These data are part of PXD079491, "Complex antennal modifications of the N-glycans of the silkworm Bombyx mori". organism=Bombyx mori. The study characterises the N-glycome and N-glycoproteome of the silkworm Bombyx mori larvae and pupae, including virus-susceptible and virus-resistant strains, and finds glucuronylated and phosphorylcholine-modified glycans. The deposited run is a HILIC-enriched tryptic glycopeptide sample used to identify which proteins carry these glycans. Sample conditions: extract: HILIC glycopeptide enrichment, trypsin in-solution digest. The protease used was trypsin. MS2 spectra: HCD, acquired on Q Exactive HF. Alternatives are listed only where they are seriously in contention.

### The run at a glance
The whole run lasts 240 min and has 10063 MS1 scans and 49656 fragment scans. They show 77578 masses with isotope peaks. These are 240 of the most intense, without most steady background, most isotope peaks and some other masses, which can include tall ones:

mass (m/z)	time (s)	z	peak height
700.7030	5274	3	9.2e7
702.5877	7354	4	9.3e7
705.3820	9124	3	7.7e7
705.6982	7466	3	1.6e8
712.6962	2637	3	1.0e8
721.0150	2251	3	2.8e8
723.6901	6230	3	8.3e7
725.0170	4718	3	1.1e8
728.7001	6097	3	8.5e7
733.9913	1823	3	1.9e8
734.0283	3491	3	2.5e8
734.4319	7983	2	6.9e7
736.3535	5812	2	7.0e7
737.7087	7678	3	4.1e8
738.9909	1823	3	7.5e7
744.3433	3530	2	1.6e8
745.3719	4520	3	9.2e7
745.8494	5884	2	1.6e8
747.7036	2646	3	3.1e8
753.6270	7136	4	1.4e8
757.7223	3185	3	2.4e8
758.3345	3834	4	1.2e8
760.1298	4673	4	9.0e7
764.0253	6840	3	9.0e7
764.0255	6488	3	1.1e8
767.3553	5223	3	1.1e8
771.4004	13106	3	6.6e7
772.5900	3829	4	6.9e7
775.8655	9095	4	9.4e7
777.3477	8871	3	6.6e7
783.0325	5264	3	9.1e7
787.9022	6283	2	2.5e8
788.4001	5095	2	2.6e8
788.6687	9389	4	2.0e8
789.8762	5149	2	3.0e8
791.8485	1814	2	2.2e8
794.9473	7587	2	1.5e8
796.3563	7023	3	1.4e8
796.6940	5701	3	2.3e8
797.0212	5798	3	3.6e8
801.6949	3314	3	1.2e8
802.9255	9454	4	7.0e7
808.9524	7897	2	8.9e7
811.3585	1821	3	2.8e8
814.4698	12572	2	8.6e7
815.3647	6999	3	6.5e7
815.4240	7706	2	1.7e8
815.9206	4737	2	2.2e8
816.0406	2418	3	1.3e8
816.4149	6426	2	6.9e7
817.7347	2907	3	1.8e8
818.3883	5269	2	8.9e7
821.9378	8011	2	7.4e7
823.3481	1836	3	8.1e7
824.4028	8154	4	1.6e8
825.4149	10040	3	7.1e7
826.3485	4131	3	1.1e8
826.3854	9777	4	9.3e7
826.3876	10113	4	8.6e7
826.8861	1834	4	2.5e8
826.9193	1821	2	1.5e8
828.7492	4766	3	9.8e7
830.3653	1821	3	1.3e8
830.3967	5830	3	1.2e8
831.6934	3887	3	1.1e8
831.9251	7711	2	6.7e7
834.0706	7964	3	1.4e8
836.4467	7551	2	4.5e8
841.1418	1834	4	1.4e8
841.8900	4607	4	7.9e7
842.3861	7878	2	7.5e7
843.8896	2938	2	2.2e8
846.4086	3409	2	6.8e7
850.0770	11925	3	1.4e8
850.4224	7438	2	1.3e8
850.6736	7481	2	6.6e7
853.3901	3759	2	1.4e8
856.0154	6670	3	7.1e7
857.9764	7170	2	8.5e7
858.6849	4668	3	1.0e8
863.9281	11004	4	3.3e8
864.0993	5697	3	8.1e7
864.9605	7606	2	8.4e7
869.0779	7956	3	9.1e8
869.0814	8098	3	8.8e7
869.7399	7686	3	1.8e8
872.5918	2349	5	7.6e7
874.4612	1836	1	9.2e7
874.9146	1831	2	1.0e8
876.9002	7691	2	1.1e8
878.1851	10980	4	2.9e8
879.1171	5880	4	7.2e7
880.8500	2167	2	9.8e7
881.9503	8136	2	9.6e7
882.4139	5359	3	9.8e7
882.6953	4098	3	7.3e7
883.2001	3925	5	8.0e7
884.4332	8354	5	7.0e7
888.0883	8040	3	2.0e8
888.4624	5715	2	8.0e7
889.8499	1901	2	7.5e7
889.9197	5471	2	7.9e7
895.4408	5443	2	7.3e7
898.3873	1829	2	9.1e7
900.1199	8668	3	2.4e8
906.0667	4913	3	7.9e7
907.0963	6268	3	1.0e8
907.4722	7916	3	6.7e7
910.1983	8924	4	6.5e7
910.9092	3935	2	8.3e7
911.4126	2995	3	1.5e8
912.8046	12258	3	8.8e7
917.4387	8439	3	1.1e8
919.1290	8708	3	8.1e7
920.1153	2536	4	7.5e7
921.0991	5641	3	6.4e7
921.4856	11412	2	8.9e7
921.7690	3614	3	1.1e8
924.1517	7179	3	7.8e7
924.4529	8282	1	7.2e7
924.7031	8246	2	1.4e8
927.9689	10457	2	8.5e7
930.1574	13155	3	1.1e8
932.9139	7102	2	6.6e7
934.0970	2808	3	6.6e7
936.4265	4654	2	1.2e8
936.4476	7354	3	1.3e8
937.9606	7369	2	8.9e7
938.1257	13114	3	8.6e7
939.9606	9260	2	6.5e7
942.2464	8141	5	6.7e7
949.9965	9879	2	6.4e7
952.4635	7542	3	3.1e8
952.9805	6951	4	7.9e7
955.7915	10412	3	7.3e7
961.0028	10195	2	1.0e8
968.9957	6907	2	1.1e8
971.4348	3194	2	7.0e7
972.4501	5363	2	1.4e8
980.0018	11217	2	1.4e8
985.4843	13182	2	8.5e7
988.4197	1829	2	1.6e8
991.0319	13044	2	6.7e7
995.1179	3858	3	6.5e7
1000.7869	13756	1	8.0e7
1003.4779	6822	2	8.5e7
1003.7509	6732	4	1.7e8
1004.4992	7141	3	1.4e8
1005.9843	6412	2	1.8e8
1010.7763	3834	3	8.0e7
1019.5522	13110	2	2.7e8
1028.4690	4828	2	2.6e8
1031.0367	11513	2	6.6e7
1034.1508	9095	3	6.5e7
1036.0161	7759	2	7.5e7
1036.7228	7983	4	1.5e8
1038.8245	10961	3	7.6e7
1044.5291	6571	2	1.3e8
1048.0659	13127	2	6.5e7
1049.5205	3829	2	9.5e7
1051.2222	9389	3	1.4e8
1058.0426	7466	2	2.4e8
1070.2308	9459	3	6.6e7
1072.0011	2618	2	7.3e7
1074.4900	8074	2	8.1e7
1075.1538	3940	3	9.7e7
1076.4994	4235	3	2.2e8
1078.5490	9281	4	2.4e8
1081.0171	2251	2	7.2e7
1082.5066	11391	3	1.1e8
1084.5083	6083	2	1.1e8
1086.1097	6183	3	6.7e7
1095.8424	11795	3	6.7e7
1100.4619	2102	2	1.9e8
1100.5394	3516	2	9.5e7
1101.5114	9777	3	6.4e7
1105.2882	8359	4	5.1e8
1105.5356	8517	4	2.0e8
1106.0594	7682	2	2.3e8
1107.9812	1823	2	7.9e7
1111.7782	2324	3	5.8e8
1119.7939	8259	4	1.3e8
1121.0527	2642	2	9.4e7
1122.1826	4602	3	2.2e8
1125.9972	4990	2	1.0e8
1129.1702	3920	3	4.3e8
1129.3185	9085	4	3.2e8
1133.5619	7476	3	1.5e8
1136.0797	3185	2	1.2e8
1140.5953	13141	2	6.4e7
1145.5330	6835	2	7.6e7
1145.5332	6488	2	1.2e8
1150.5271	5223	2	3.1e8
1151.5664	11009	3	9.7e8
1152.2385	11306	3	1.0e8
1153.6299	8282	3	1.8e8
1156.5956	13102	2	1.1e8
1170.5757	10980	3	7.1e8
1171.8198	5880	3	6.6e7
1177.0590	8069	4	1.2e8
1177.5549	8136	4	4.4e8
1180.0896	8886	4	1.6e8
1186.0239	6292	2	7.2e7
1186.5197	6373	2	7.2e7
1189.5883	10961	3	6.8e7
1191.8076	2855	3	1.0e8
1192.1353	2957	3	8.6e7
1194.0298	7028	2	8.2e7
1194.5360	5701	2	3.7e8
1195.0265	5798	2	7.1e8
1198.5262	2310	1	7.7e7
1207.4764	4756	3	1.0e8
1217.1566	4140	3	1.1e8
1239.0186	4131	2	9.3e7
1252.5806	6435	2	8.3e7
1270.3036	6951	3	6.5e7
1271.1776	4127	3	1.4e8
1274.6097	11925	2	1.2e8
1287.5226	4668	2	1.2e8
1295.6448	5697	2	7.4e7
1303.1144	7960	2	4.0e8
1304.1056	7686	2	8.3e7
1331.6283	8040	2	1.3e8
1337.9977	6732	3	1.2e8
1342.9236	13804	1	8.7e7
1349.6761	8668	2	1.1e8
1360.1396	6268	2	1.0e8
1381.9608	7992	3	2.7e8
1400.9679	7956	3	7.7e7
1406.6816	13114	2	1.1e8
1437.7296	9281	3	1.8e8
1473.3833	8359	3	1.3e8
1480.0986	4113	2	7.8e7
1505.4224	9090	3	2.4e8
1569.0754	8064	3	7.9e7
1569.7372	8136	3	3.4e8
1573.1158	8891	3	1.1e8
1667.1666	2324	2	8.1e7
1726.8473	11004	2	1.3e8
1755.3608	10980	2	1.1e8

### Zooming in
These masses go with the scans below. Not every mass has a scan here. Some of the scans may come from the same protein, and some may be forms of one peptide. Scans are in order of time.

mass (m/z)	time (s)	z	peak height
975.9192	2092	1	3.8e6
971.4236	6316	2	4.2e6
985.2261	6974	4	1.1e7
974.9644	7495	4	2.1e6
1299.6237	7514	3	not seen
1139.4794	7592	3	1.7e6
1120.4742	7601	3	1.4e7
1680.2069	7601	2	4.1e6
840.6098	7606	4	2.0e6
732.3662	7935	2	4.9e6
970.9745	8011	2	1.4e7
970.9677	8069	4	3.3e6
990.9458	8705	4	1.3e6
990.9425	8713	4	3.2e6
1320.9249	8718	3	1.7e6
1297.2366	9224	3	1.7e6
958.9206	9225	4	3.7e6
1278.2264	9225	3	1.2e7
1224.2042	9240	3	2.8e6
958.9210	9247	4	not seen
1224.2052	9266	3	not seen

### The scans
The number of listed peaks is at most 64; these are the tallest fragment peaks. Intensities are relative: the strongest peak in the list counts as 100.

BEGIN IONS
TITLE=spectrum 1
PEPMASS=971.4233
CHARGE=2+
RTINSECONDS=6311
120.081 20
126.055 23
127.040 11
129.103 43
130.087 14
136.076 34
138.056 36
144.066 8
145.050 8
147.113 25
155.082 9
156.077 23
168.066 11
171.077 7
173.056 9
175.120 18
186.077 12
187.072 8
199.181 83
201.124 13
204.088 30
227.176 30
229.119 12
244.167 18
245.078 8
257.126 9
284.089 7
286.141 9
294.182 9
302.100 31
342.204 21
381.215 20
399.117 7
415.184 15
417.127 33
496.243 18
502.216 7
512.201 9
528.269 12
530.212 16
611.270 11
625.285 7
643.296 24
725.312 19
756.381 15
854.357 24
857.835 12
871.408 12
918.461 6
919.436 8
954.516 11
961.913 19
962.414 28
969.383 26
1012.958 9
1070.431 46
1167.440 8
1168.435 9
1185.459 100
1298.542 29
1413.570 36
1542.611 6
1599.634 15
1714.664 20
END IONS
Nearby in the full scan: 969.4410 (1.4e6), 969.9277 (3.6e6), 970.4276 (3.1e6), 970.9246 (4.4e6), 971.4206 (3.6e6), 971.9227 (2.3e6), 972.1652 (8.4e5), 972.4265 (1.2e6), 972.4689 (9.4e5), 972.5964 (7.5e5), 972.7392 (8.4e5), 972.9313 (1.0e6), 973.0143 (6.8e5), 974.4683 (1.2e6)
Ranking:
1. LLDGEDIDTDENDDSFK as its M+1 isotope (99%)
Source protein: FK506-binding protein (FKBP45, Q4JI71)
Peak annotations:
147.113: y1+
294.182: y2+
381.215: y3+
496.243: y4+
611.270: y5+
725.312: y6+
854.357: y7+
969.383: y8+
1070.431: y9+
1185.459: y10+
1298.542: y11+
1413.570: y12+
1542.611: y13+
1599.634: y14+
1714.664: y15+
857.835: y15++
227.176: b2+
342.204: b3+
528.269: b5+
643.296: b6+
756.381: b7+
871.408: b8+
129.103: y1-H2O+
130.087: y1-NH3+
1167.440: y10-H2O+
1168.435: y10-NH3+
625.285: b6-H2O+
199.181: a2+
961.913: p-H2O++
962.414: p-NH3++
173.056: internal DG
187.072: internal GE
201.124: internal LD-CO
229.119: internal LD
245.078: internal ED
284.089: internal DGE-H2O
286.141: internal LDG
302.100: internal DGE
415.184: internal LDGE
417.127: internal DGED
120.081: immonium F

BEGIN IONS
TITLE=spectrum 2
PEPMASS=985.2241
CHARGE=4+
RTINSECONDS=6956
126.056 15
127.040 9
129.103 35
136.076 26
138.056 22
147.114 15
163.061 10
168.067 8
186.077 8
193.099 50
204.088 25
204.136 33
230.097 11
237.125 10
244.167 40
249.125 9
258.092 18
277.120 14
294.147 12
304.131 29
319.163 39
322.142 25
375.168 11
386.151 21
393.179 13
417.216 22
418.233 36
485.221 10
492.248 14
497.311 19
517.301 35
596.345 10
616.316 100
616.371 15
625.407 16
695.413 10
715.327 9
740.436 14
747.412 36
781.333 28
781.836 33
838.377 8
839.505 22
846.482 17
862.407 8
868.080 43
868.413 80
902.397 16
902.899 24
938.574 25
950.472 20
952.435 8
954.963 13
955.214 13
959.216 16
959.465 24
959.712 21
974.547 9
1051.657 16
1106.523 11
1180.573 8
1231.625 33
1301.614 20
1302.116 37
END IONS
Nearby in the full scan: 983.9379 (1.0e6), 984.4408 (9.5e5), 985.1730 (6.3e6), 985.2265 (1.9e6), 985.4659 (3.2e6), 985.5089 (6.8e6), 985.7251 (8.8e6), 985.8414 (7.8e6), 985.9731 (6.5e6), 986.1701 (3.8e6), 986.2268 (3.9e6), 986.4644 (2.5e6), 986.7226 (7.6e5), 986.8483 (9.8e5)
Ranking: no confident match

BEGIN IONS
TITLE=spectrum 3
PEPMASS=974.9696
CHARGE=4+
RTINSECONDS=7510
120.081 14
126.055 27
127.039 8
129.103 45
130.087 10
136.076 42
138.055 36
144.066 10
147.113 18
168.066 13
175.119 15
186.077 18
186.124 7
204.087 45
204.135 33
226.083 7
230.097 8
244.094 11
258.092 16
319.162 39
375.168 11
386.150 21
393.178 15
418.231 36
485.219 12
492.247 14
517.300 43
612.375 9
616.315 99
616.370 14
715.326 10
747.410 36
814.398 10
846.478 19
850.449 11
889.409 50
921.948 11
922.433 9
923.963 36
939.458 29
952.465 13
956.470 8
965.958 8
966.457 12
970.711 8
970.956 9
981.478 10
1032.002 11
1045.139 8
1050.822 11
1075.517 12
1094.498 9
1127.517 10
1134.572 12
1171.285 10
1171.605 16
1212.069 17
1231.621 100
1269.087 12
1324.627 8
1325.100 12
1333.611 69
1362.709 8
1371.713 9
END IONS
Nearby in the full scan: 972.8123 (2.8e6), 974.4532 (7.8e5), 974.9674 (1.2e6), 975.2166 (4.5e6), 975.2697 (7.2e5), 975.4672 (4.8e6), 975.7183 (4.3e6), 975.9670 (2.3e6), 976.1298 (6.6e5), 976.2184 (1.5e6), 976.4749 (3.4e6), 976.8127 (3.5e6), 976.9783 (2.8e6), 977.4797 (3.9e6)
Ranking:
1. YTQVVEKPFHISQAAM(ox)DTSTGDNEPC(cam)QVMVVVDGK (99%)
Source protein: FK506-binding protein (FKBP45, Q4JI71)
Peak annotations:
147.113: y1+
204.135: y2+
319.162: y3+
418.231: y4+
517.300: y5+
616.370: y6+
747.410: y7+
846.478: y8+
1134.572: y10+
1231.621: y11+
616.315: y11++
393.178: b3+
492.247: b4+
850.449: b15++
923.963: b16++
981.478: b17++
1032.002: b18++
1075.517: b19++
1212.069: b22++
1269.087: b23++
1333.611: b24++
889.409: b24+++
1050.822: b28+++
1094.498: b29+++
1127.517: b30+++
129.103: y1-H2O+
130.087: y1-NH3+
186.124: y2-H2O+
375.168: b3-H2O+
1325.100: b24-NH3++
970.711: p-NH3++++
226.083: internal NE-H2O
230.097: internal PC(cam)-CO
244.094: internal NE
258.092: internal PC(cam)
386.150: internal PC(cam)Q
485.219: internal PC(cam)QV
715.326: internal PC(cam)QVMV
120.081: immonium F
136.076: immonium Y
970.956: p-NH3++++ isotope

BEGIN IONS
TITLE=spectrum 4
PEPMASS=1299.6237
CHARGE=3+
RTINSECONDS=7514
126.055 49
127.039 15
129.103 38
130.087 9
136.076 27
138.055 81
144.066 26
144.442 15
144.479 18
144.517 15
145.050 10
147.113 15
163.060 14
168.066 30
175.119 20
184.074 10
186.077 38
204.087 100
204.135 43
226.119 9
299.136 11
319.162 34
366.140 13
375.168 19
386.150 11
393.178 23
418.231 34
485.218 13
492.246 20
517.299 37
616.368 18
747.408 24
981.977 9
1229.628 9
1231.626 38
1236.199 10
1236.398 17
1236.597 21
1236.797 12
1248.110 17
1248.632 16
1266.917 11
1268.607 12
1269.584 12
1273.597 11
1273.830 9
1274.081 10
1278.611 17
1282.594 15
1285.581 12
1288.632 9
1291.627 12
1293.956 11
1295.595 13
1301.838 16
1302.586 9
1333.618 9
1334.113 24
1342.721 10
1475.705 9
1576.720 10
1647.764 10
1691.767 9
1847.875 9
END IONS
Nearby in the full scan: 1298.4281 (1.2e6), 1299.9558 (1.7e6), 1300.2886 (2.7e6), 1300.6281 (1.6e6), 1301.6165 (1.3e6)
Same neutral mass as scan 3, in a different charge state and at about the same time. The peaks in common include that scan's y1+, y2+, y3+, y4+, y5+, y6+, y7+ and y11+.
Ranking:
1. YTQVVEKPFHISQAAM(ox)DTSTGDNEPC(cam)QVMVVVDGK (90%)
Source protein: FK506-binding protein (FKBP45, Q4JI71)
Peak annotations:
147.113: y1+
204.135: y2+
319.162: y3+
418.231: y4+
517.299: y5+
616.368: y6+
747.408: y7+
1231.626: y11+
393.178: b3+
492.246: b4+
1229.628: b10+
1342.721: b11+
1333.618: b24++
129.103: y1-H2O+
130.087: y1-NH3+
375.168: b3-H2O+
386.150: internal PC(cam)Q
485.218: internal PC(cam)QV
136.076: immonium Y
1334.113: b24++ isotope

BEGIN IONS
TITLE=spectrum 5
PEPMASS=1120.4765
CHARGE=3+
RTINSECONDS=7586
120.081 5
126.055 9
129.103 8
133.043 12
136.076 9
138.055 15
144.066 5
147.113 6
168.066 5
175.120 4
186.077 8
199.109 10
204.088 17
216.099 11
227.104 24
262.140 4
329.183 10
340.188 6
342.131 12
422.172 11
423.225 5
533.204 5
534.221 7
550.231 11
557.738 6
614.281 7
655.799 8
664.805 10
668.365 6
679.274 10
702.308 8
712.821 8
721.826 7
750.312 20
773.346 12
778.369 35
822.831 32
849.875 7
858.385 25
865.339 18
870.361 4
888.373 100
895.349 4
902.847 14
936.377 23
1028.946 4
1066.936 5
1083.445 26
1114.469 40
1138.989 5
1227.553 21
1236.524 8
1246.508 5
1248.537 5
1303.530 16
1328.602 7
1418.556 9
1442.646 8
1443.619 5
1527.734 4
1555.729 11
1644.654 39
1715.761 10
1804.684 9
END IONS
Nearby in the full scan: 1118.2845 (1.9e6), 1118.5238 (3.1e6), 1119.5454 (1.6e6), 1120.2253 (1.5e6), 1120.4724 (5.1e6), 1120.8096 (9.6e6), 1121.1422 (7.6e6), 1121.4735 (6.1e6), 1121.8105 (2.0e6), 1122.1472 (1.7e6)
Ranking:
1. AREESEADPEITNLC(cam)PEDGYFADAEQC(cam)DK (99%)
Source protein: Chitin-binding type-2 domain-containing protein (A0A8R2ARX6)
Peak annotations:
147.113: y1+
262.140: y2+
422.172: y3+
550.231: y4+
679.274: y5+
750.312: y6+
865.339: y7+
936.377: y8+
1083.445: y9+
1246.508: y10+
1303.530: y11+
1418.556: y12+
1644.654: y14+
822.831: y14++
1804.684: y15+
902.847: y15++
1066.936: y18++
1236.524: y21++
702.308: b6+
773.346: b7+
888.373: b8+
1114.469: b10+
557.738: b10++
1227.553: b11+
614.281: b11++
1328.602: b12+
664.805: b12++
1442.646: b13+
721.826: b13++
1555.729: b14+
778.369: b14++
1715.761: b15+
858.385: b15++
1028.946: b18++
1138.989: b20++
129.103: y1-H2O+
533.204: y4-NH3+
870.361: b8-H2O+
655.799: b12-H2O++
712.821: b13-H2O++
849.875: b15-NH3++
1527.734: a14+
199.109: internal PE-CO
216.099: internal TN
227.104: internal PE
329.183: internal ITN
340.188: internal PEI
342.131: internal DPE
668.365: internal PEITNL
120.081: immonium F
133.043: immonium C(cam)
136.076: immonium Y

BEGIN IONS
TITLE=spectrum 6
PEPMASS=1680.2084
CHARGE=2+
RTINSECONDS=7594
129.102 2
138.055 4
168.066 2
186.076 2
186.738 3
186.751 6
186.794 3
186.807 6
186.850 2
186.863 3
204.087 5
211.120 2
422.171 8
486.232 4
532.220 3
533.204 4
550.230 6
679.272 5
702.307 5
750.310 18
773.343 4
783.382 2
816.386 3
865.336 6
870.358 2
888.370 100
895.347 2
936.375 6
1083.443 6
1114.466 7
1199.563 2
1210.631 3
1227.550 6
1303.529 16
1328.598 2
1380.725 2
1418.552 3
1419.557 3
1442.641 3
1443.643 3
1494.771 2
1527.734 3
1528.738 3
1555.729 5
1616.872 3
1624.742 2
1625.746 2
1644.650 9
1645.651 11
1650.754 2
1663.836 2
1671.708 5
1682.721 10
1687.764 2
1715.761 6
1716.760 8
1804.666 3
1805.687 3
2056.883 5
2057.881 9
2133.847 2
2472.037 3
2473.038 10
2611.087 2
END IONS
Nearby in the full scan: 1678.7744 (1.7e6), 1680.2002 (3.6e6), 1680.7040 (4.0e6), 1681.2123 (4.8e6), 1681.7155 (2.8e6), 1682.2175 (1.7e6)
The same neutral mass as scan 5, at another charge and at about the same time. Recurring here: that scan's y6+, y7+, y8+, y9+, y11+, y12+, y14+ and y15+.
Ranking:
1. AREESEADPEITNLC(cam)PEDGYFADAEQC(cam)DK (99%)
Source protein: Chitin-binding type-2 domain-containing protein (A0A8R2ARX6)
Peak annotations:
422.171: y3+
550.230: y4+
679.272: y5+
750.310: y6+
865.336: y7+
936.375: y8+
1083.443: y9+
1303.529: y11+
1418.552: y12+
1644.650: y14+
1804.666: y15+
2472.037: y21+
486.232: b4+
702.307: b6+
773.343: b7+
888.370: b8+
1114.466: b10+
1227.550: b11+
1328.598: b12+
1442.641: b13+
1555.729: b14+
1715.761: b15+
2056.883: b18+
129.102: y1-H2O+
532.220: y4-H2O+
533.204: y4-NH3+
211.120: b2-NH3+
870.358: b8-H2O+
1199.563: a11+
1527.734: a14+
1687.764: a15+
1419.557: y12+ isotope
1443.643: b13+ isotope
1528.738: a14+ isotope
1645.651: y14+ isotope
1716.760: b15+ isotope
2057.881: b18+ isotope

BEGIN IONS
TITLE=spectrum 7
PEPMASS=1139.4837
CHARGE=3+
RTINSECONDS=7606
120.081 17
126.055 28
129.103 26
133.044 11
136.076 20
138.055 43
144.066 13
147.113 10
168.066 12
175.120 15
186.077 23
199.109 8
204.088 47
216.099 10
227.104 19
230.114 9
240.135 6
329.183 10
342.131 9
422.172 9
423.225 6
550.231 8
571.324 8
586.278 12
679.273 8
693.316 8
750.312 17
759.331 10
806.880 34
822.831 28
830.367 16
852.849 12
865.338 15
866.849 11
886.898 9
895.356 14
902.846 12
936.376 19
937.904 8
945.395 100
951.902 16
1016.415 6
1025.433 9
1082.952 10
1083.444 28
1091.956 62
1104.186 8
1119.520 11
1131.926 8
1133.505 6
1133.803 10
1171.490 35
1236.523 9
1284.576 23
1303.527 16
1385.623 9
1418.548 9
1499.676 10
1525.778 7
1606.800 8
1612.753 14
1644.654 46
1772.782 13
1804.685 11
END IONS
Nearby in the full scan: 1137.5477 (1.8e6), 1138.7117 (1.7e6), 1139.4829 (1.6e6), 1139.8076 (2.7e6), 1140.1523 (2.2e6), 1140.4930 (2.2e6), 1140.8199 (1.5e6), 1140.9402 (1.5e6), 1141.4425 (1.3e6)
Ranking:
1. (cam)-AREESEADPEITNLC(cam)PEDGYFADAEQC(cam)DK (25%)
2. ARE(cam)ESEADPEITNLC(cam)PEDGYFADAEQC(cam)DK (10%)
3. AREE(cam)SEADPEITNLC(cam)PEDGYFADAEQC(cam)DK (10%)
4. AREESE(cam)ADPEITNLC(cam)PEDGYFADAEQC(cam)DK (10%)
Source protein: Chitin-binding type-2 domain-containing protein (A0A8R2ARX6), if the peptide is right
Peak annotations for the leading candidate:
147.113: y1+
422.172: y3+
550.231: y4+
679.273: y5+
750.312: y6+
865.338: y7+
936.376: y8+
1083.444: y9+
1303.527: y11+
1418.548: y12+
1644.654: y14+
822.831: y14++
1804.685: y15+
902.846: y15++
1016.415: y17++
1236.523: y21++
759.331: b6+
830.367: b7+
945.395: b8+
1171.490: b10+
1284.576: b11+
1385.623: b12+
693.316: b12++
1499.676: b13+
1612.753: b14+
806.880: b14++
1772.782: b15+
886.898: b15++
129.103: y1-H2O+
1133.803: p-NH3+++
199.109: internal PE-CO
216.099: internal TN
227.104: internal PE
329.183: internal ITN
342.131: internal DPE
120.081: immonium F
133.044: immonium C(cam)
136.076: immonium Y

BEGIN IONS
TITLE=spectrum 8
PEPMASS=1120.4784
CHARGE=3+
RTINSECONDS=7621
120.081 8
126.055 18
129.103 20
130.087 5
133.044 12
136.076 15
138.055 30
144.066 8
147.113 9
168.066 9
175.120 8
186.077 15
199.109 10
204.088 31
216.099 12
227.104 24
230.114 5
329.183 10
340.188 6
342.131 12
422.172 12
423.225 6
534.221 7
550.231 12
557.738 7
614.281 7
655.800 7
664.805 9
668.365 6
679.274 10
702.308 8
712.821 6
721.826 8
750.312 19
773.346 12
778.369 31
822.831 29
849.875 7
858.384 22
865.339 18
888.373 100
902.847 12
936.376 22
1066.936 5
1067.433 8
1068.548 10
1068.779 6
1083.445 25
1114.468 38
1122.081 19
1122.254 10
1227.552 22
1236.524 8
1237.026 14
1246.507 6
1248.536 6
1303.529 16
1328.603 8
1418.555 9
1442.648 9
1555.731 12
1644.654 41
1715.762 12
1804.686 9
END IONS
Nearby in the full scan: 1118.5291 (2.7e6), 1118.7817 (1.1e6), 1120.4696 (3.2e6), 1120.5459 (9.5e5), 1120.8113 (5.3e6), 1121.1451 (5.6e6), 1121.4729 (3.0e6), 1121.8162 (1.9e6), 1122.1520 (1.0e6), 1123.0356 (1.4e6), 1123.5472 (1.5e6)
The same precursor as scan 5. The peaks in common include that scan's y11+, y12+, y14+, y14++, y15+, y15++, y18++ and y21++.
Ranking:
1. AREESEADPEITNLC(cam)PEDGYFADAEQC(cam)DK (99%)
Source protein: Chitin-binding type-2 domain-containing protein (A0A8R2ARX6)
Peak annotations:
147.113: y1+
422.172: y3+
550.231: y4+
679.274: y5+
750.312: y6+
865.339: y7+
936.376: y8+
1083.445: y9+
1246.507: y10+
1303.529: y11+
1418.555: y12+
1644.654: y14+
822.831: y14++
1804.686: y15+
902.847: y15++
1066.936: y18++
1236.524: y21++
702.308: b6+
773.346: b7+
888.373: b8+
1114.468: b10+
557.738: b10++
1227.552: b11+
614.281: b11++
1328.603: b12+
664.805: b12++
1442.648: b13+
721.826: b13++
1555.731: b14+
778.369: b14++
1715.762: b15+
858.384: b15++
129.103: y1-H2O+
130.087: y1-NH3+
655.800: b12-H2O++
712.821: b13-H2O++
849.875: b15-NH3++
199.109: internal PE-CO
216.099: internal TN
227.104: internal PE
329.183: internal ITN
340.188: internal PEI
342.131: internal DPE
668.365: internal PEITNL
120.081: immonium F
133.044: immonium C(cam)
136.076: immonium Y
1067.433: y18++ isotope
1237.026: y21++ isotope

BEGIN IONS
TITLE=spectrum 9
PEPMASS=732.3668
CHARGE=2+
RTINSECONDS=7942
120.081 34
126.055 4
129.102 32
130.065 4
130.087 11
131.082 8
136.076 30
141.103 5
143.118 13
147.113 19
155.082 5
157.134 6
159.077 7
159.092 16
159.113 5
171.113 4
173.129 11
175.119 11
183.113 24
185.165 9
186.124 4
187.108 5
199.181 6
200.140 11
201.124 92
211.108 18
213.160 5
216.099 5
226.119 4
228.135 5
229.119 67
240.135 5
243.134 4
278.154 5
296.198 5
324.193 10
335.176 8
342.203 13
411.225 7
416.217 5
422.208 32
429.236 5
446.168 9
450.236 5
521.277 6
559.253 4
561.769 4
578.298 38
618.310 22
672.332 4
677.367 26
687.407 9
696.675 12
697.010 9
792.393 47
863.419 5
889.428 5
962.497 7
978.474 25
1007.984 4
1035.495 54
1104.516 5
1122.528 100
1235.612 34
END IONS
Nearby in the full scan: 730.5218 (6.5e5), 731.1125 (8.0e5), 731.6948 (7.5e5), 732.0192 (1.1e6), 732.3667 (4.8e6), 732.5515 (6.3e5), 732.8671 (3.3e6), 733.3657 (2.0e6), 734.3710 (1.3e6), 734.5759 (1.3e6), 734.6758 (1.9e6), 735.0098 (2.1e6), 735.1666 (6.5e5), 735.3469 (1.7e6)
Ranking:
1. EVISGWDVGVSGMK (99%)
Source protein: FK506-binding protein (FKBP45, Q4JI71)
Peak annotations:
147.113: y1+
278.154: y2+
335.176: y3+
422.208: y4+
521.277: y5+
578.298: y6+
677.367: y7+
792.393: y8+
978.474: y9+
1035.495: y10+
1122.528: y11+
561.769: y11++
1235.612: y12+
618.310: y12++
229.119: b2+
342.203: b3+
429.236: b4+
672.332: b6+
129.102: y1-H2O+
130.087: y1-NH3+
1104.516: y11-H2O+
211.108: b2-H2O+
324.193: b3-H2O+
411.225: b4-H2O+
201.124: a2+
159.113: internal VS-CO
185.165: internal VI-CO
187.108: internal VS
213.160: internal VI
446.168: internal SGWD
159.092: immonium W

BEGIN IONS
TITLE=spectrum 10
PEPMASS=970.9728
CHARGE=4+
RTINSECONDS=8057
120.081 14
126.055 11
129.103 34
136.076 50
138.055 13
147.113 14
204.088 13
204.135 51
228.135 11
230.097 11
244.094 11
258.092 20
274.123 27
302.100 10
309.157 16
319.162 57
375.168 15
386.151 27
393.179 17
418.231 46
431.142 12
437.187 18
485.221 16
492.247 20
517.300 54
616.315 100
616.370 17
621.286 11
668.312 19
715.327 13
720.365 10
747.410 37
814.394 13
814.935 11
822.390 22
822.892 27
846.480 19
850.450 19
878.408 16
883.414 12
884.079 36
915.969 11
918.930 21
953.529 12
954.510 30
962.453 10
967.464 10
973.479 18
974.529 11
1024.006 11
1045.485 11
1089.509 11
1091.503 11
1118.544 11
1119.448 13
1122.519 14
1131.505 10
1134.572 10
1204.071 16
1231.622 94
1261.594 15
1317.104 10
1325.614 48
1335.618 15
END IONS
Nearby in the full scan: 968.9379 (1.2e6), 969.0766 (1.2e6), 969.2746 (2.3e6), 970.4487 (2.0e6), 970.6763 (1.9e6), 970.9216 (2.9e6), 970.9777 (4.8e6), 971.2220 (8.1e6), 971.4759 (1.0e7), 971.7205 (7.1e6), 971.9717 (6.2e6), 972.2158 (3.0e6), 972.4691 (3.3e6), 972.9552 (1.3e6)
Against scan 4, this peptide measures about 15.99 Da lighter. The peaks in common include that scan's y1+, y2+, y3+, y4+, y5+, y6+, y7+ and y11+. Moved by the same mass, divided by the ion's charge: that scan's b24++ to 1325.614.
Ranking:
1. YTQVVEKPFHISQAAMDTSTGDNEPC(cam)QVMVVVDGK (99%)
Source protein: FK506-binding protein (FKBP45, Q4JI71)
Peak annotations:
147.113: y1+
204.135: y2+
319.162: y3+
418.231: y4+
517.300: y5+
616.370: y6+
747.410: y7+
846.480: y8+
1134.572: y10+
1231.622: y11+
616.315: y11++
393.179: b3+
492.247: b4+
720.365: b6+
814.935: b14++
850.450: b15++
915.969: b16++
973.479: b17++
1024.006: b18++
1204.071: b22++
1325.614: b24++
884.079: b24+++
1045.485: b28+++
129.103: y1-H2O+
375.168: b3-H2O+
1317.104: b24-NH3++
228.135: internal QV
230.097: internal PC(cam)-CO
244.094: internal NE
258.092: internal PC(cam)
274.123: internal AAM
386.151: internal PC(cam)Q
485.221: internal PC(cam)QV
715.327: internal PC(cam)QVMV
120.081: immonium F
136.076: immonium Y

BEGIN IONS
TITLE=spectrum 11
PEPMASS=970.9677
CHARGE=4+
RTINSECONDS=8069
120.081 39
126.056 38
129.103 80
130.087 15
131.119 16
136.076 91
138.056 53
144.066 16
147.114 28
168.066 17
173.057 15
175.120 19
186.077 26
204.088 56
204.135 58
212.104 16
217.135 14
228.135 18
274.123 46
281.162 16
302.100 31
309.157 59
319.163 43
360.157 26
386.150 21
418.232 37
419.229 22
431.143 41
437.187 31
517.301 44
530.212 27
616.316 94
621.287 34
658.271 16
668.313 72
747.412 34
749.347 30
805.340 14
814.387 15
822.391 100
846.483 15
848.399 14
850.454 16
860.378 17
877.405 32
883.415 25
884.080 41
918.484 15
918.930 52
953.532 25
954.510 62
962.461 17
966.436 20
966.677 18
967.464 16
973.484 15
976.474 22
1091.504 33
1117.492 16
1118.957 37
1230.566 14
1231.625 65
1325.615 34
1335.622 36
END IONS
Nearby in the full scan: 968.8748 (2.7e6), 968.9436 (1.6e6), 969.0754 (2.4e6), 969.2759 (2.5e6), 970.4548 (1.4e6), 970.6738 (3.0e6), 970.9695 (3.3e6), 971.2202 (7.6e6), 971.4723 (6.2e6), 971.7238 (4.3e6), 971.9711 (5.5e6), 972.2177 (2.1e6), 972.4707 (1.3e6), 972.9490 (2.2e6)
The same precursor as scan 10 and at about the same time. Shared peaks include scan 10's y2+, y3+, y4+, y5+, y7+, y8+, y11+ and y11++.
Ranking:
1. YTQVVEKPFHISQAAMDTSTGDNEPC(cam)QVMVVVDGK (90%)
Source protein: FK506-binding protein (FKBP45, Q4JI71)
Peak annotations:
147.114: y1+
204.135: y2+
319.163: y3+
418.232: y4+
517.301: y5+
747.412: y7+
846.483: y8+
1231.625: y11+
616.316: y11++
850.454: b15++
973.484: b17++
1325.615: b24++
884.080: b24+++
129.103: y1-H2O+
130.087: y1-NH3+
274.123: internal AAM
386.150: internal PC(cam)Q
120.081: immonium F
136.076: immonium Y

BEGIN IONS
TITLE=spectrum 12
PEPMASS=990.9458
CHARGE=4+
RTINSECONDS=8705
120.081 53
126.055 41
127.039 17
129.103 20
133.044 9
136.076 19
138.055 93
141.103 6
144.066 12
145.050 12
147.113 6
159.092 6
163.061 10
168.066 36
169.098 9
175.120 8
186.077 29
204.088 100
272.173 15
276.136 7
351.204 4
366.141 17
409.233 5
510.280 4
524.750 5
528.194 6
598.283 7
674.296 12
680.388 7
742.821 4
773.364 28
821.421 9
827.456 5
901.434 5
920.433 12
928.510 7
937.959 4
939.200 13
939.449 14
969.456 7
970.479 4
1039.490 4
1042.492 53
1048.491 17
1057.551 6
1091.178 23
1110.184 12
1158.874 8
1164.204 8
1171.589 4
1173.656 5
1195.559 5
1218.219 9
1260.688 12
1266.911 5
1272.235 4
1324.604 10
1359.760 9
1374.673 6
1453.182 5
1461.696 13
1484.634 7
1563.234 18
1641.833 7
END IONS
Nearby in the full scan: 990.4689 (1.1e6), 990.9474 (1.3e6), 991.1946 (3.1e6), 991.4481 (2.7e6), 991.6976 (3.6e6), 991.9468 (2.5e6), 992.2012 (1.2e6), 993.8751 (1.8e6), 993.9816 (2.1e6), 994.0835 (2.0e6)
Ranking:
1. KGC(cam)GAAEVFQFEC(cam)PAVN(HexNAc2Hex3Fuc1)ETFGLTHPR (90%)
Source protein: Chitin-binding type-2 domain-containing protein (A0A8R2ARX6)
Peak annotations:
175.120: y1+
272.173: y2+
409.233: y3+
510.280: y4+
680.388: y6+
827.456: y7+
928.510: y8+
1057.551: y9+
1171.589: y10+
674.296: b7+
773.364: b8+
920.433: b9+
1048.491: b10+
524.750: b10++
1195.559: b11+
598.283: b11++
1324.604: b12+
1484.634: b13+
742.821: b13++
169.098: b2-NH3+
138.055: HexNAc fragment
144.066: HexNAc fragment
168.066: HexNAc-2H2O
186.077: HexNAc-H2O
204.088: HexNAc
366.141: HexHexNAc
528.194: Hex2HexNAc
1042.492: Y1+++
1091.178: Y1+Fuc+++
1110.184: Y2+++
1158.874: Y2+Fuc+++
1164.204: Y3+++
1218.219: Y4+++
1272.235: Y5+++
1461.696: Y0++
1563.234: Y1++
276.136: internal FQ
120.081: immonium F
133.044: immonium C(cam)

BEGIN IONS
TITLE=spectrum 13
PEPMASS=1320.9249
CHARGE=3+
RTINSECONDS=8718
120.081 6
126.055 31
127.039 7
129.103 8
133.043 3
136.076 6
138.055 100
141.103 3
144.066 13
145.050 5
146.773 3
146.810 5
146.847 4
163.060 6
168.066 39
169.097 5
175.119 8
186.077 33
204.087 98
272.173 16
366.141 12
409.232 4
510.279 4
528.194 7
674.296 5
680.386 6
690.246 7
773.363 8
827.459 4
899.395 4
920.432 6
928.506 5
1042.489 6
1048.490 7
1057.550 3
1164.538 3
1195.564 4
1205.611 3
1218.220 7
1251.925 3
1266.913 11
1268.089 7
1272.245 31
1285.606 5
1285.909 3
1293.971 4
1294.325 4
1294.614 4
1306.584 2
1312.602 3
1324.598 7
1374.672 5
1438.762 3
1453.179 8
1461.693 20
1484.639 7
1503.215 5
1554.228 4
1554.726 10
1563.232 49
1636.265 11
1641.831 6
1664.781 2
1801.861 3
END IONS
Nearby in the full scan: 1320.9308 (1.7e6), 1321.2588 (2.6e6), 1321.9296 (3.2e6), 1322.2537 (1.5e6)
Ranking:
1. KGC(cam)GAAEVFQFEC(cam)PAVN(HexNAc2Hex3Fuc1)ETFGLTHPR (90%)
Source protein: Chitin-binding type-2 domain-containing protein (A0A8R2ARX6)
Peak annotations:
175.119: y1+
272.173: y2+
409.232: y3+
510.279: y4+
680.386: y6+
827.459: y7+
928.506: y8+
1057.550: y9+
1438.762: y13+
674.296: b7+
773.363: b8+
920.432: b9+
1048.490: b10+
1195.564: b11+
1324.598: b12+
1484.639: b13+
169.097: b2-NH3+
1306.584: b12-H2O+
138.055: HexNAc fragment
144.066: HexNAc fragment
168.066: HexNAc-2H2O
186.077: HexNAc-H2O
204.087: HexNAc
366.141: HexHexNAc
528.194: Hex2HexNAc
1042.489: Y1+++
1218.220: Y4+++
1272.245: Y5+++
1461.693: Y0++
1563.232: Y1++
1636.265: Y1+Fuc++
1664.781: Y2++
120.081: immonium F
133.043: immonium C(cam)

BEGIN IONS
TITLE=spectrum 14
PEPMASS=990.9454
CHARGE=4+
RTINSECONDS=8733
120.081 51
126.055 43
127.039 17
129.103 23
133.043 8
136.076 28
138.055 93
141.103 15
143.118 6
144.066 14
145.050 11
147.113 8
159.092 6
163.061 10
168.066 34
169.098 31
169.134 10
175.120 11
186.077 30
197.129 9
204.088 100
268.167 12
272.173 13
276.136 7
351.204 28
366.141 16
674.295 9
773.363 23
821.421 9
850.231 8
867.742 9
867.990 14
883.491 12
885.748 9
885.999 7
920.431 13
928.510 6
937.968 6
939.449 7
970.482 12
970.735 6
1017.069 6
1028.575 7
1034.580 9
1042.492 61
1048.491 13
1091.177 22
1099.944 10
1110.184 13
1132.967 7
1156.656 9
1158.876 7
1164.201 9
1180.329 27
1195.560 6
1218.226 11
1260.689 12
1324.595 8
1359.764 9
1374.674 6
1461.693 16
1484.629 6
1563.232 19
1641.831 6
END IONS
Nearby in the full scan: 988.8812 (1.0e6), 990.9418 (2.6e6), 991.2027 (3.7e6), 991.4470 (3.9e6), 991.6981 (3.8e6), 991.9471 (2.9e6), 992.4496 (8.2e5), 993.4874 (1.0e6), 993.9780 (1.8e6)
Ranking:
1. KGC(cam)GAAEVFQFEC(cam)PAVN(HexNAc2Hex3Fuc1)ETFGLTHPR (90%)
Source protein: Chitin-binding type-2 domain-containing protein (A0A8R2ARX6)
Peak annotations:
175.120: y1+
272.173: y2+
928.510: y8+
674.295: b7+
773.363: b8+
920.431: b9+
1048.491: b10+
1195.560: b11+
1324.595: b12+
1484.629: b13+
169.098: b2-NH3+
138.055: HexNAc fragment
144.066: HexNAc fragment
168.066: HexNAc-2H2O
186.077: HexNAc-H2O
204.088: HexNAc
366.141: HexHexNAc
1042.492: Y1+++
1091.177: Y1+Fuc+++
1110.184: Y2+++
1158.876: Y2+Fuc+++
1164.201: Y3+++
1218.226: Y4+++
1461.693: Y0++
1563.232: Y1++
268.167: internal PAV
276.136: internal FQ
120.081: immonium F
133.043: immonium C(cam)

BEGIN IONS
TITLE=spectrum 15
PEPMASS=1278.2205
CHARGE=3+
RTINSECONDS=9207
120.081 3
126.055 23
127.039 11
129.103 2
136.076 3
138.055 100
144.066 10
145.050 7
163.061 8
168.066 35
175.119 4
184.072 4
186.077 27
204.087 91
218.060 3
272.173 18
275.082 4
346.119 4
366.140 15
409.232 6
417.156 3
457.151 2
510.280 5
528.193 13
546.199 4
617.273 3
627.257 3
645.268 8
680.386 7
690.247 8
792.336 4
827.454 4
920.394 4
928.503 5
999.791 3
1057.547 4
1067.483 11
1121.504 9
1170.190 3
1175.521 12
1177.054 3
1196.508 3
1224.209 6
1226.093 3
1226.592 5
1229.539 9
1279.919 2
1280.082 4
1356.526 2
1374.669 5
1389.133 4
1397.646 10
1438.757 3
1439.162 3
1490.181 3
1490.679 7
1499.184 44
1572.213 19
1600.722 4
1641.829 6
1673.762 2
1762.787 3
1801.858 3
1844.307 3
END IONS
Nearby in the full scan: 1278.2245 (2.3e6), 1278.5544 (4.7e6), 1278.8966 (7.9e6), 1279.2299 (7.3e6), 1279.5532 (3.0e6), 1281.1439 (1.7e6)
Ranking:
1. GC(cam)GAAEVFQFEC(cam)PAVN(HexNAc2Hex3Fuc1)ETFGLTHPR (90%)
Source protein: Chitin-binding type-2 domain-containing protein (A0A8R2ARX6)
Peak annotations:
175.119: y1+
272.173: y2+
409.232: y3+
510.280: y4+
680.386: y6+
827.454: y7+
928.503: y8+
1057.547: y9+
1438.757: y13+
218.060: b2+
275.082: b3+
346.119: b4+
417.156: b5+
546.199: b6+
645.268: b7+
792.336: b8+
920.394: b9+
1196.508: b11+
1356.526: b12+
627.257: b7-H2O+
617.273: a7+
138.055: HexNAc fragment
144.066: HexNAc fragment
168.066: HexNAc-2H2O
186.077: HexNAc-H2O
204.087: HexNAc
366.140: HexHexNAc
528.193: Hex2HexNAc
999.791: Y1+++
1067.483: Y2+++
1121.504: Y3+++
1175.521: Y4+++
1229.539: Y5+++
1397.646: Y0++
1499.184: Y1++
1572.213: Y1+Fuc++
1600.722: Y2++
1673.762: Y2+Fuc++
1762.787: Y4++
120.081: immonium F

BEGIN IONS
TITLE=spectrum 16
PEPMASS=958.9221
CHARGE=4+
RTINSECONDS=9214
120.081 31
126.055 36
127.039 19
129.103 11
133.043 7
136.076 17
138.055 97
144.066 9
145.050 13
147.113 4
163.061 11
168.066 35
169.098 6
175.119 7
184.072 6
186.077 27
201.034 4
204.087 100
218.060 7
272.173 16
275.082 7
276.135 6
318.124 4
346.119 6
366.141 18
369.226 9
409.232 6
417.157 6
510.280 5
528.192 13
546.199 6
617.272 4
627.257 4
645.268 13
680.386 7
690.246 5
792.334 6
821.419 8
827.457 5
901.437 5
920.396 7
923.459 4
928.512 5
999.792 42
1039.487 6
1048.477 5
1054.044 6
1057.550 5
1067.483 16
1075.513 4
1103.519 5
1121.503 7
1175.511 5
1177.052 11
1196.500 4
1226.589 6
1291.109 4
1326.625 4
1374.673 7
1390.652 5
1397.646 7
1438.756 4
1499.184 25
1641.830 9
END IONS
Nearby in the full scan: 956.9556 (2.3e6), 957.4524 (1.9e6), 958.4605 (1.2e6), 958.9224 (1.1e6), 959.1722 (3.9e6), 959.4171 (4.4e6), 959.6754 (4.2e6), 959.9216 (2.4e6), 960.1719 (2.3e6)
Ranking:
1. GC(cam)GAAEVFQFEC(cam)PAVN(HexNAc2Hex3Fuc1)ETFGLTHPR (90%)
Source protein: Chitin-binding type-2 domain-containing protein (A0A8R2ARX6)
Peak annotations:
175.119: y1+
272.173: y2+
409.232: y3+
510.280: y4+
680.386: y6+
827.457: y7+
928.512: y8+
1057.550: y9+
1438.756: y13+
1075.513: y18++
218.060: b2+
275.082: b3+
346.119: b4+
417.157: b5+
546.199: b6+
645.268: b7+
792.334: b8+
920.396: b9+
1196.500: b11+
627.257: b7-H2O+
318.124: a4+
617.272: a7+
138.055: HexNAc fragment
144.066: HexNAc fragment
168.066: HexNAc-2H2O
186.077: HexNAc-H2O
204.087: HexNAc
366.141: HexHexNAc
528.192: Hex2HexNAc
999.792: Y1+++
1048.477: Y1+Fuc+++
1067.483: Y2+++
1121.503: Y3+++
1175.511: Y4+++
1397.646: Y0++
1499.184: Y1++
169.098: internal PA
276.135: internal FQ
120.081: immonium F
133.043: immonium C(cam)

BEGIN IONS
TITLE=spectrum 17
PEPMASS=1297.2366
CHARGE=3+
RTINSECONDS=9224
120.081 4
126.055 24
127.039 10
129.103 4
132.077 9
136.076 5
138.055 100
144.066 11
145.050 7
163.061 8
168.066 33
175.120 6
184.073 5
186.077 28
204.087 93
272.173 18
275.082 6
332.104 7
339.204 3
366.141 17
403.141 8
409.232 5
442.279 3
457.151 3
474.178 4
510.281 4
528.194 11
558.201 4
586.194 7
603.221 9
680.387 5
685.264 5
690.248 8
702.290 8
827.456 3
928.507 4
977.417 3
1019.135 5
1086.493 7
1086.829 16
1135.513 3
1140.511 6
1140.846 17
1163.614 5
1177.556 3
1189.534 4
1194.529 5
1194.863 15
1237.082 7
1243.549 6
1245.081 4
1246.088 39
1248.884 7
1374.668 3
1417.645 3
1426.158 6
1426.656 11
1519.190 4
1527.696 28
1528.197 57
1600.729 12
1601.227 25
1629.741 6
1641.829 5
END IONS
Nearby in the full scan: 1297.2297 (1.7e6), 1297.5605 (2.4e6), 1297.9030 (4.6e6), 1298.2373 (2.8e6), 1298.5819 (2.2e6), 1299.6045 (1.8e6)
Ranking: unassigned

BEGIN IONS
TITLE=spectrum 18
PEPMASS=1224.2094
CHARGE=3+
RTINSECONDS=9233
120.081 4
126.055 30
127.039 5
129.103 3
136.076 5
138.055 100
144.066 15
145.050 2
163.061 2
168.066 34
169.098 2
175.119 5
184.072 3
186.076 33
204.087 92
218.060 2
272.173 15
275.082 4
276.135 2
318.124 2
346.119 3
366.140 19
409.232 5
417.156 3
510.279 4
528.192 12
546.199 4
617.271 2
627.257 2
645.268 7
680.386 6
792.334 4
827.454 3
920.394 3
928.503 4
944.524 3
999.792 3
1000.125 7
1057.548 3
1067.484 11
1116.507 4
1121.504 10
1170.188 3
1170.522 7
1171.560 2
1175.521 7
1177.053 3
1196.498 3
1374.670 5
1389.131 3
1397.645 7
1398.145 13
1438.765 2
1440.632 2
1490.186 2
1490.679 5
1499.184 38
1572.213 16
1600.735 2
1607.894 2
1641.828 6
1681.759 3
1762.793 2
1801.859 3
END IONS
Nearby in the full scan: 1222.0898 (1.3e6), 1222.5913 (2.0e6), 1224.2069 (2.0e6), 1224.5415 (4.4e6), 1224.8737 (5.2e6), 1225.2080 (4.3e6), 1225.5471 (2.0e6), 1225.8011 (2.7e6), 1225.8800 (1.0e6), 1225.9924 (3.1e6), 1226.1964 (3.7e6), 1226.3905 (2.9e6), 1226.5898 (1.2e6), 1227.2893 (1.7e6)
Ranking:
1. GC(cam)GAAEVFQFEC(cam)PAVN(HexNAc2Hex2Fuc1)ETFGLTHPR (90%)
Source protein: Chitin-binding type-2 domain-containing protein (A0A8R2ARX6)
Peak annotations:
175.119: y1+
272.173: y2+
409.232: y3+
510.279: y4+
680.386: y6+
827.454: y7+
928.503: y8+
1057.548: y9+
218.060: b2+
275.082: b3+
346.119: b4+
417.156: b5+
546.199: b6+
645.268: b7+
792.334: b8+
920.394: b9+
1196.498: b11+
627.257: b7-H2O+
318.124: a4+
617.271: a7+
138.055: HexNAc fragment
144.066: HexNAc fragment
168.066: HexNAc-2H2O
186.076: HexNAc-H2O
204.087: HexNAc
366.140: HexHexNAc
528.192: Hex2HexNAc
999.792: Y1+++
1067.484: Y2+++
1121.504: Y3+++
1175.521: Y4+++
1397.645: Y0++
1499.184: Y1++
1572.213: Y1+Fuc++
1600.735: Y2++
1681.759: Y3++
169.098: internal PA
276.135: internal FQ
120.081: immonium F
1000.125: Y1+++ isotope
1398.145: Y0++ isotope

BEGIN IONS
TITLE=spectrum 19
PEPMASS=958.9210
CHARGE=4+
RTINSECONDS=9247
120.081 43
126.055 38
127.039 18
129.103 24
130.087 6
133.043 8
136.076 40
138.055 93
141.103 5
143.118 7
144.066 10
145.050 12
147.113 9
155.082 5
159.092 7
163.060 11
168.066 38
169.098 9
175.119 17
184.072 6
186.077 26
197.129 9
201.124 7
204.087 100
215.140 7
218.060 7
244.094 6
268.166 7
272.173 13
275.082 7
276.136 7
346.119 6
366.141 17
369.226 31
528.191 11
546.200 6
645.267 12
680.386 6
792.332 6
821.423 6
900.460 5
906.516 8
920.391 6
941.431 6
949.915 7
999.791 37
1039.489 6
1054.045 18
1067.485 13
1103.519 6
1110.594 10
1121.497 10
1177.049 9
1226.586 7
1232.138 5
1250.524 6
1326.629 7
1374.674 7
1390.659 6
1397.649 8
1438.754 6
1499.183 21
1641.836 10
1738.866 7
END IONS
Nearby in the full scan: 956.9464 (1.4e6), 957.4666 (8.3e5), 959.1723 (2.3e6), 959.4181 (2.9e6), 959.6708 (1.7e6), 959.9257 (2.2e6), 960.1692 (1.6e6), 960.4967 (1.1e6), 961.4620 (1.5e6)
Ranking:
1. GC(cam)GAAEVFQFEC(cam)PAVN(HexNAc2Hex3Fuc1)ETFGLTHPR (90%)
Source protein: Chitin-binding type-2 domain-containing protein (A0A8R2ARX6)
Peak annotations:
175.119: y1+
272.173: y2+
680.386: y6+
1438.754: y13+
218.060: b2+
275.082: b3+
346.119: b4+
546.200: b6+
645.267: b7+
792.332: b8+
920.391: b9+
138.055: HexNAc fragment
144.066: HexNAc fragment
168.066: HexNAc-2H2O
186.077: HexNAc-H2O
204.087: HexNAc
366.141: HexHexNAc
528.191: Hex2HexNAc
999.791: Y1+++
1067.485: Y2+++
1121.497: Y3+++
1397.649: Y0++
1499.183: Y1++
141.103: internal PA-CO
169.098: internal PA
197.129: internal LT-H2O
215.140: internal LT
244.094: internal NE
268.166: internal PAV
276.136: internal FQ
120.081: immonium F
133.043: immonium C(cam)

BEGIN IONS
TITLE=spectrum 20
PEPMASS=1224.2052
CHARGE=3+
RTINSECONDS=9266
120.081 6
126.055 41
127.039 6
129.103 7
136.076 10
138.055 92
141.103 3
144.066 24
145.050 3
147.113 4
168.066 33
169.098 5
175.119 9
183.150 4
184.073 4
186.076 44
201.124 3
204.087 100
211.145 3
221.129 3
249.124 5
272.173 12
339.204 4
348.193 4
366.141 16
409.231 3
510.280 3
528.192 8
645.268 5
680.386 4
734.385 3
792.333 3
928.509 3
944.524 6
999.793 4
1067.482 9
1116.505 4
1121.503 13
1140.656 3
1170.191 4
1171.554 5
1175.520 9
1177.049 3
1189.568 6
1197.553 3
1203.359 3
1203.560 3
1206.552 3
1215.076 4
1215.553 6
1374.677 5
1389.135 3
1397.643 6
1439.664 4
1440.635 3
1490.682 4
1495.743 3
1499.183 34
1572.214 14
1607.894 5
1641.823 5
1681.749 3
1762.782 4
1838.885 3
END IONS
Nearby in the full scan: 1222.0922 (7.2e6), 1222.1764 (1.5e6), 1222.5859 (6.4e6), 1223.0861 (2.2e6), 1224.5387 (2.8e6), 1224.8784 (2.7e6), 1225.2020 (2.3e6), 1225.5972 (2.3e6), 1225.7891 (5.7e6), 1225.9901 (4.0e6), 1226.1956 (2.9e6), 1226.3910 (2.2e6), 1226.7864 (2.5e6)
Ranking:
1. GC(cam)GAAEVFQFEC(cam)PAVN(HexNAc2Hex2Fuc1)ETFGLTHPR (90%)
Source protein: Chitin-binding type-2 domain-containing protein (A0A8R2ARX6)
Peak annotations:
175.119: y1+
272.173: y2+
409.231: y3+
510.280: y4+
680.386: y6+
928.509: y8+
1189.568: y20++
645.268: b7+
792.333: b8+
138.055: HexNAc fragment
144.066: HexNAc fragment
168.066: HexNAc-2H2O
186.076: HexNAc-H2O
204.087: HexNAc
366.141: HexHexNAc
528.192: Hex2HexNAc
999.793: Y1+++
1121.503: Y3+++
1175.520: Y4+++
1397.643: Y0++
1499.183: Y1++
1572.214: Y1+Fuc++
1681.749: Y3++
1762.782: Y4++
141.103: internal PA-CO
169.098: internal PA
221.129: internal TF-CO
249.124: internal TF
120.081: immonium F

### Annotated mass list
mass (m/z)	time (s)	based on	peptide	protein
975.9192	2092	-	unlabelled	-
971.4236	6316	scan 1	LLDGEDIDTDENDDSFK as its M+1 isotope	FKBP45
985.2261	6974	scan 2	unlabelled	-
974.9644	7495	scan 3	YTQVVEKPFHISQAAM(ox)DTSTGDNEPC(cam)QVMVVVDGK	FKBP45
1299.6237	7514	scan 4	YTQVVEKPFHISQAAM(ox)DTSTGDNEPC(cam)QVMVVVDGK	FKBP45
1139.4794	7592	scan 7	(cam)-AREESEADPEITNLC(cam)PEDGYFADAEQC(cam)DK (only a guess)	Chitin-binding type-2 domain-containing protein (A0A8R2ARX6), if the peptide is right
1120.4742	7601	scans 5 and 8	AREESEADPEITNLC(cam)PEDGYFADAEQC(cam)DK	Chitin-binding type-2 domain-containing protein (A0A8R2ARX6)
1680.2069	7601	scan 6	AREESEADPEITNLC(cam)PEDGYFADAEQC(cam)DK	Chitin-binding type-2 domain-containing protein (A0A8R2ARX6)
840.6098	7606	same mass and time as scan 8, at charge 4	AREESEADPEITNLC(cam)PEDGYFADAEQC(cam)DK	Chitin-binding type-2 domain-containing protein (A0A8R2ARX6)
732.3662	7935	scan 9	EVISGWDVGVSGMK	FKBP45
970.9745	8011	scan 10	YTQVVEKPFHISQAAMDTSTGDNEPC(cam)QVMVVVDGK	FKBP45
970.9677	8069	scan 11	YTQVVEKPFHISQAAMDTSTGDNEPC(cam)QVMVVVDGK	FKBP45
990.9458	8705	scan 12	KGC(cam)GAAEVFQFEC(cam)PAVN(HexNAc2Hex3Fuc1)ETFGLTHPR	Chitin-binding type-2 domain-containing protein (A0A8R2ARX6)
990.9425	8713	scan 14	KGC(cam)GAAEVFQFEC(cam)PAVN(HexNAc2Hex3Fuc1)ETFGLTHPR	Chitin-binding type-2 domain-containing protein (A0A8R2ARX6)
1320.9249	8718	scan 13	KGC(cam)GAAEVFQFEC(cam)PAVN(HexNAc2Hex3Fuc1)ETFGLTHPR	Chitin-binding type-2 domain-containing protein (A0A8R2ARX6)
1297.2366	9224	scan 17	unlabelled	-
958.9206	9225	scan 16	GC(cam)GAAEVFQFEC(cam)PAVN(HexNAc2Hex3Fuc1)ETFGLTHPR	Chitin-binding type-2 domain-containing protein (A0A8R2ARX6)
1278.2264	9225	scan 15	GC(cam)GAAEVFQFEC(cam)PAVN(HexNAc2Hex3Fuc1)ETFGLTHPR	Chitin-binding type-2 domain-containing protein (A0A8R2ARX6)
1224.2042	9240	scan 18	GC(cam)GAAEVFQFEC(cam)PAVN(HexNAc2Hex2Fuc1)ETFGLTHPR	Chitin-binding type-2 domain-containing protein (A0A8R2ARX6)
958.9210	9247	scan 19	GC(cam)GAAEVFQFEC(cam)PAVN(HexNAc2Hex3Fuc1)ETFGLTHPR	Chitin-binding type-2 domain-containing protein (A0A8R2ARX6)
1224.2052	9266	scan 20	GC(cam)GAAEVFQFEC(cam)PAVN(HexNAc2Hex2Fuc1)ETFGLTHPR	Chitin-binding type-2 domain-containing protein (A0A8R2ARX6)

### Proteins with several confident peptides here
- Scans 1, 3, 4, 9, 10 and 11: 3 peptides of FK506-binding protein (FKBP45, Q4JI71). These scans cover residues 13-47, 165-181 and 349-362 of its 402 residues.
- Scans 5, 6, 8, 12, 13, 14, 15, 16, 18, 19 and 20: 3 peptides of Chitin-binding type-2 domain-containing protein (A0A8R2ARX6). These scans cover residues 36-64 and 170-195 of its 290 residues. Scan 7 may belong here too.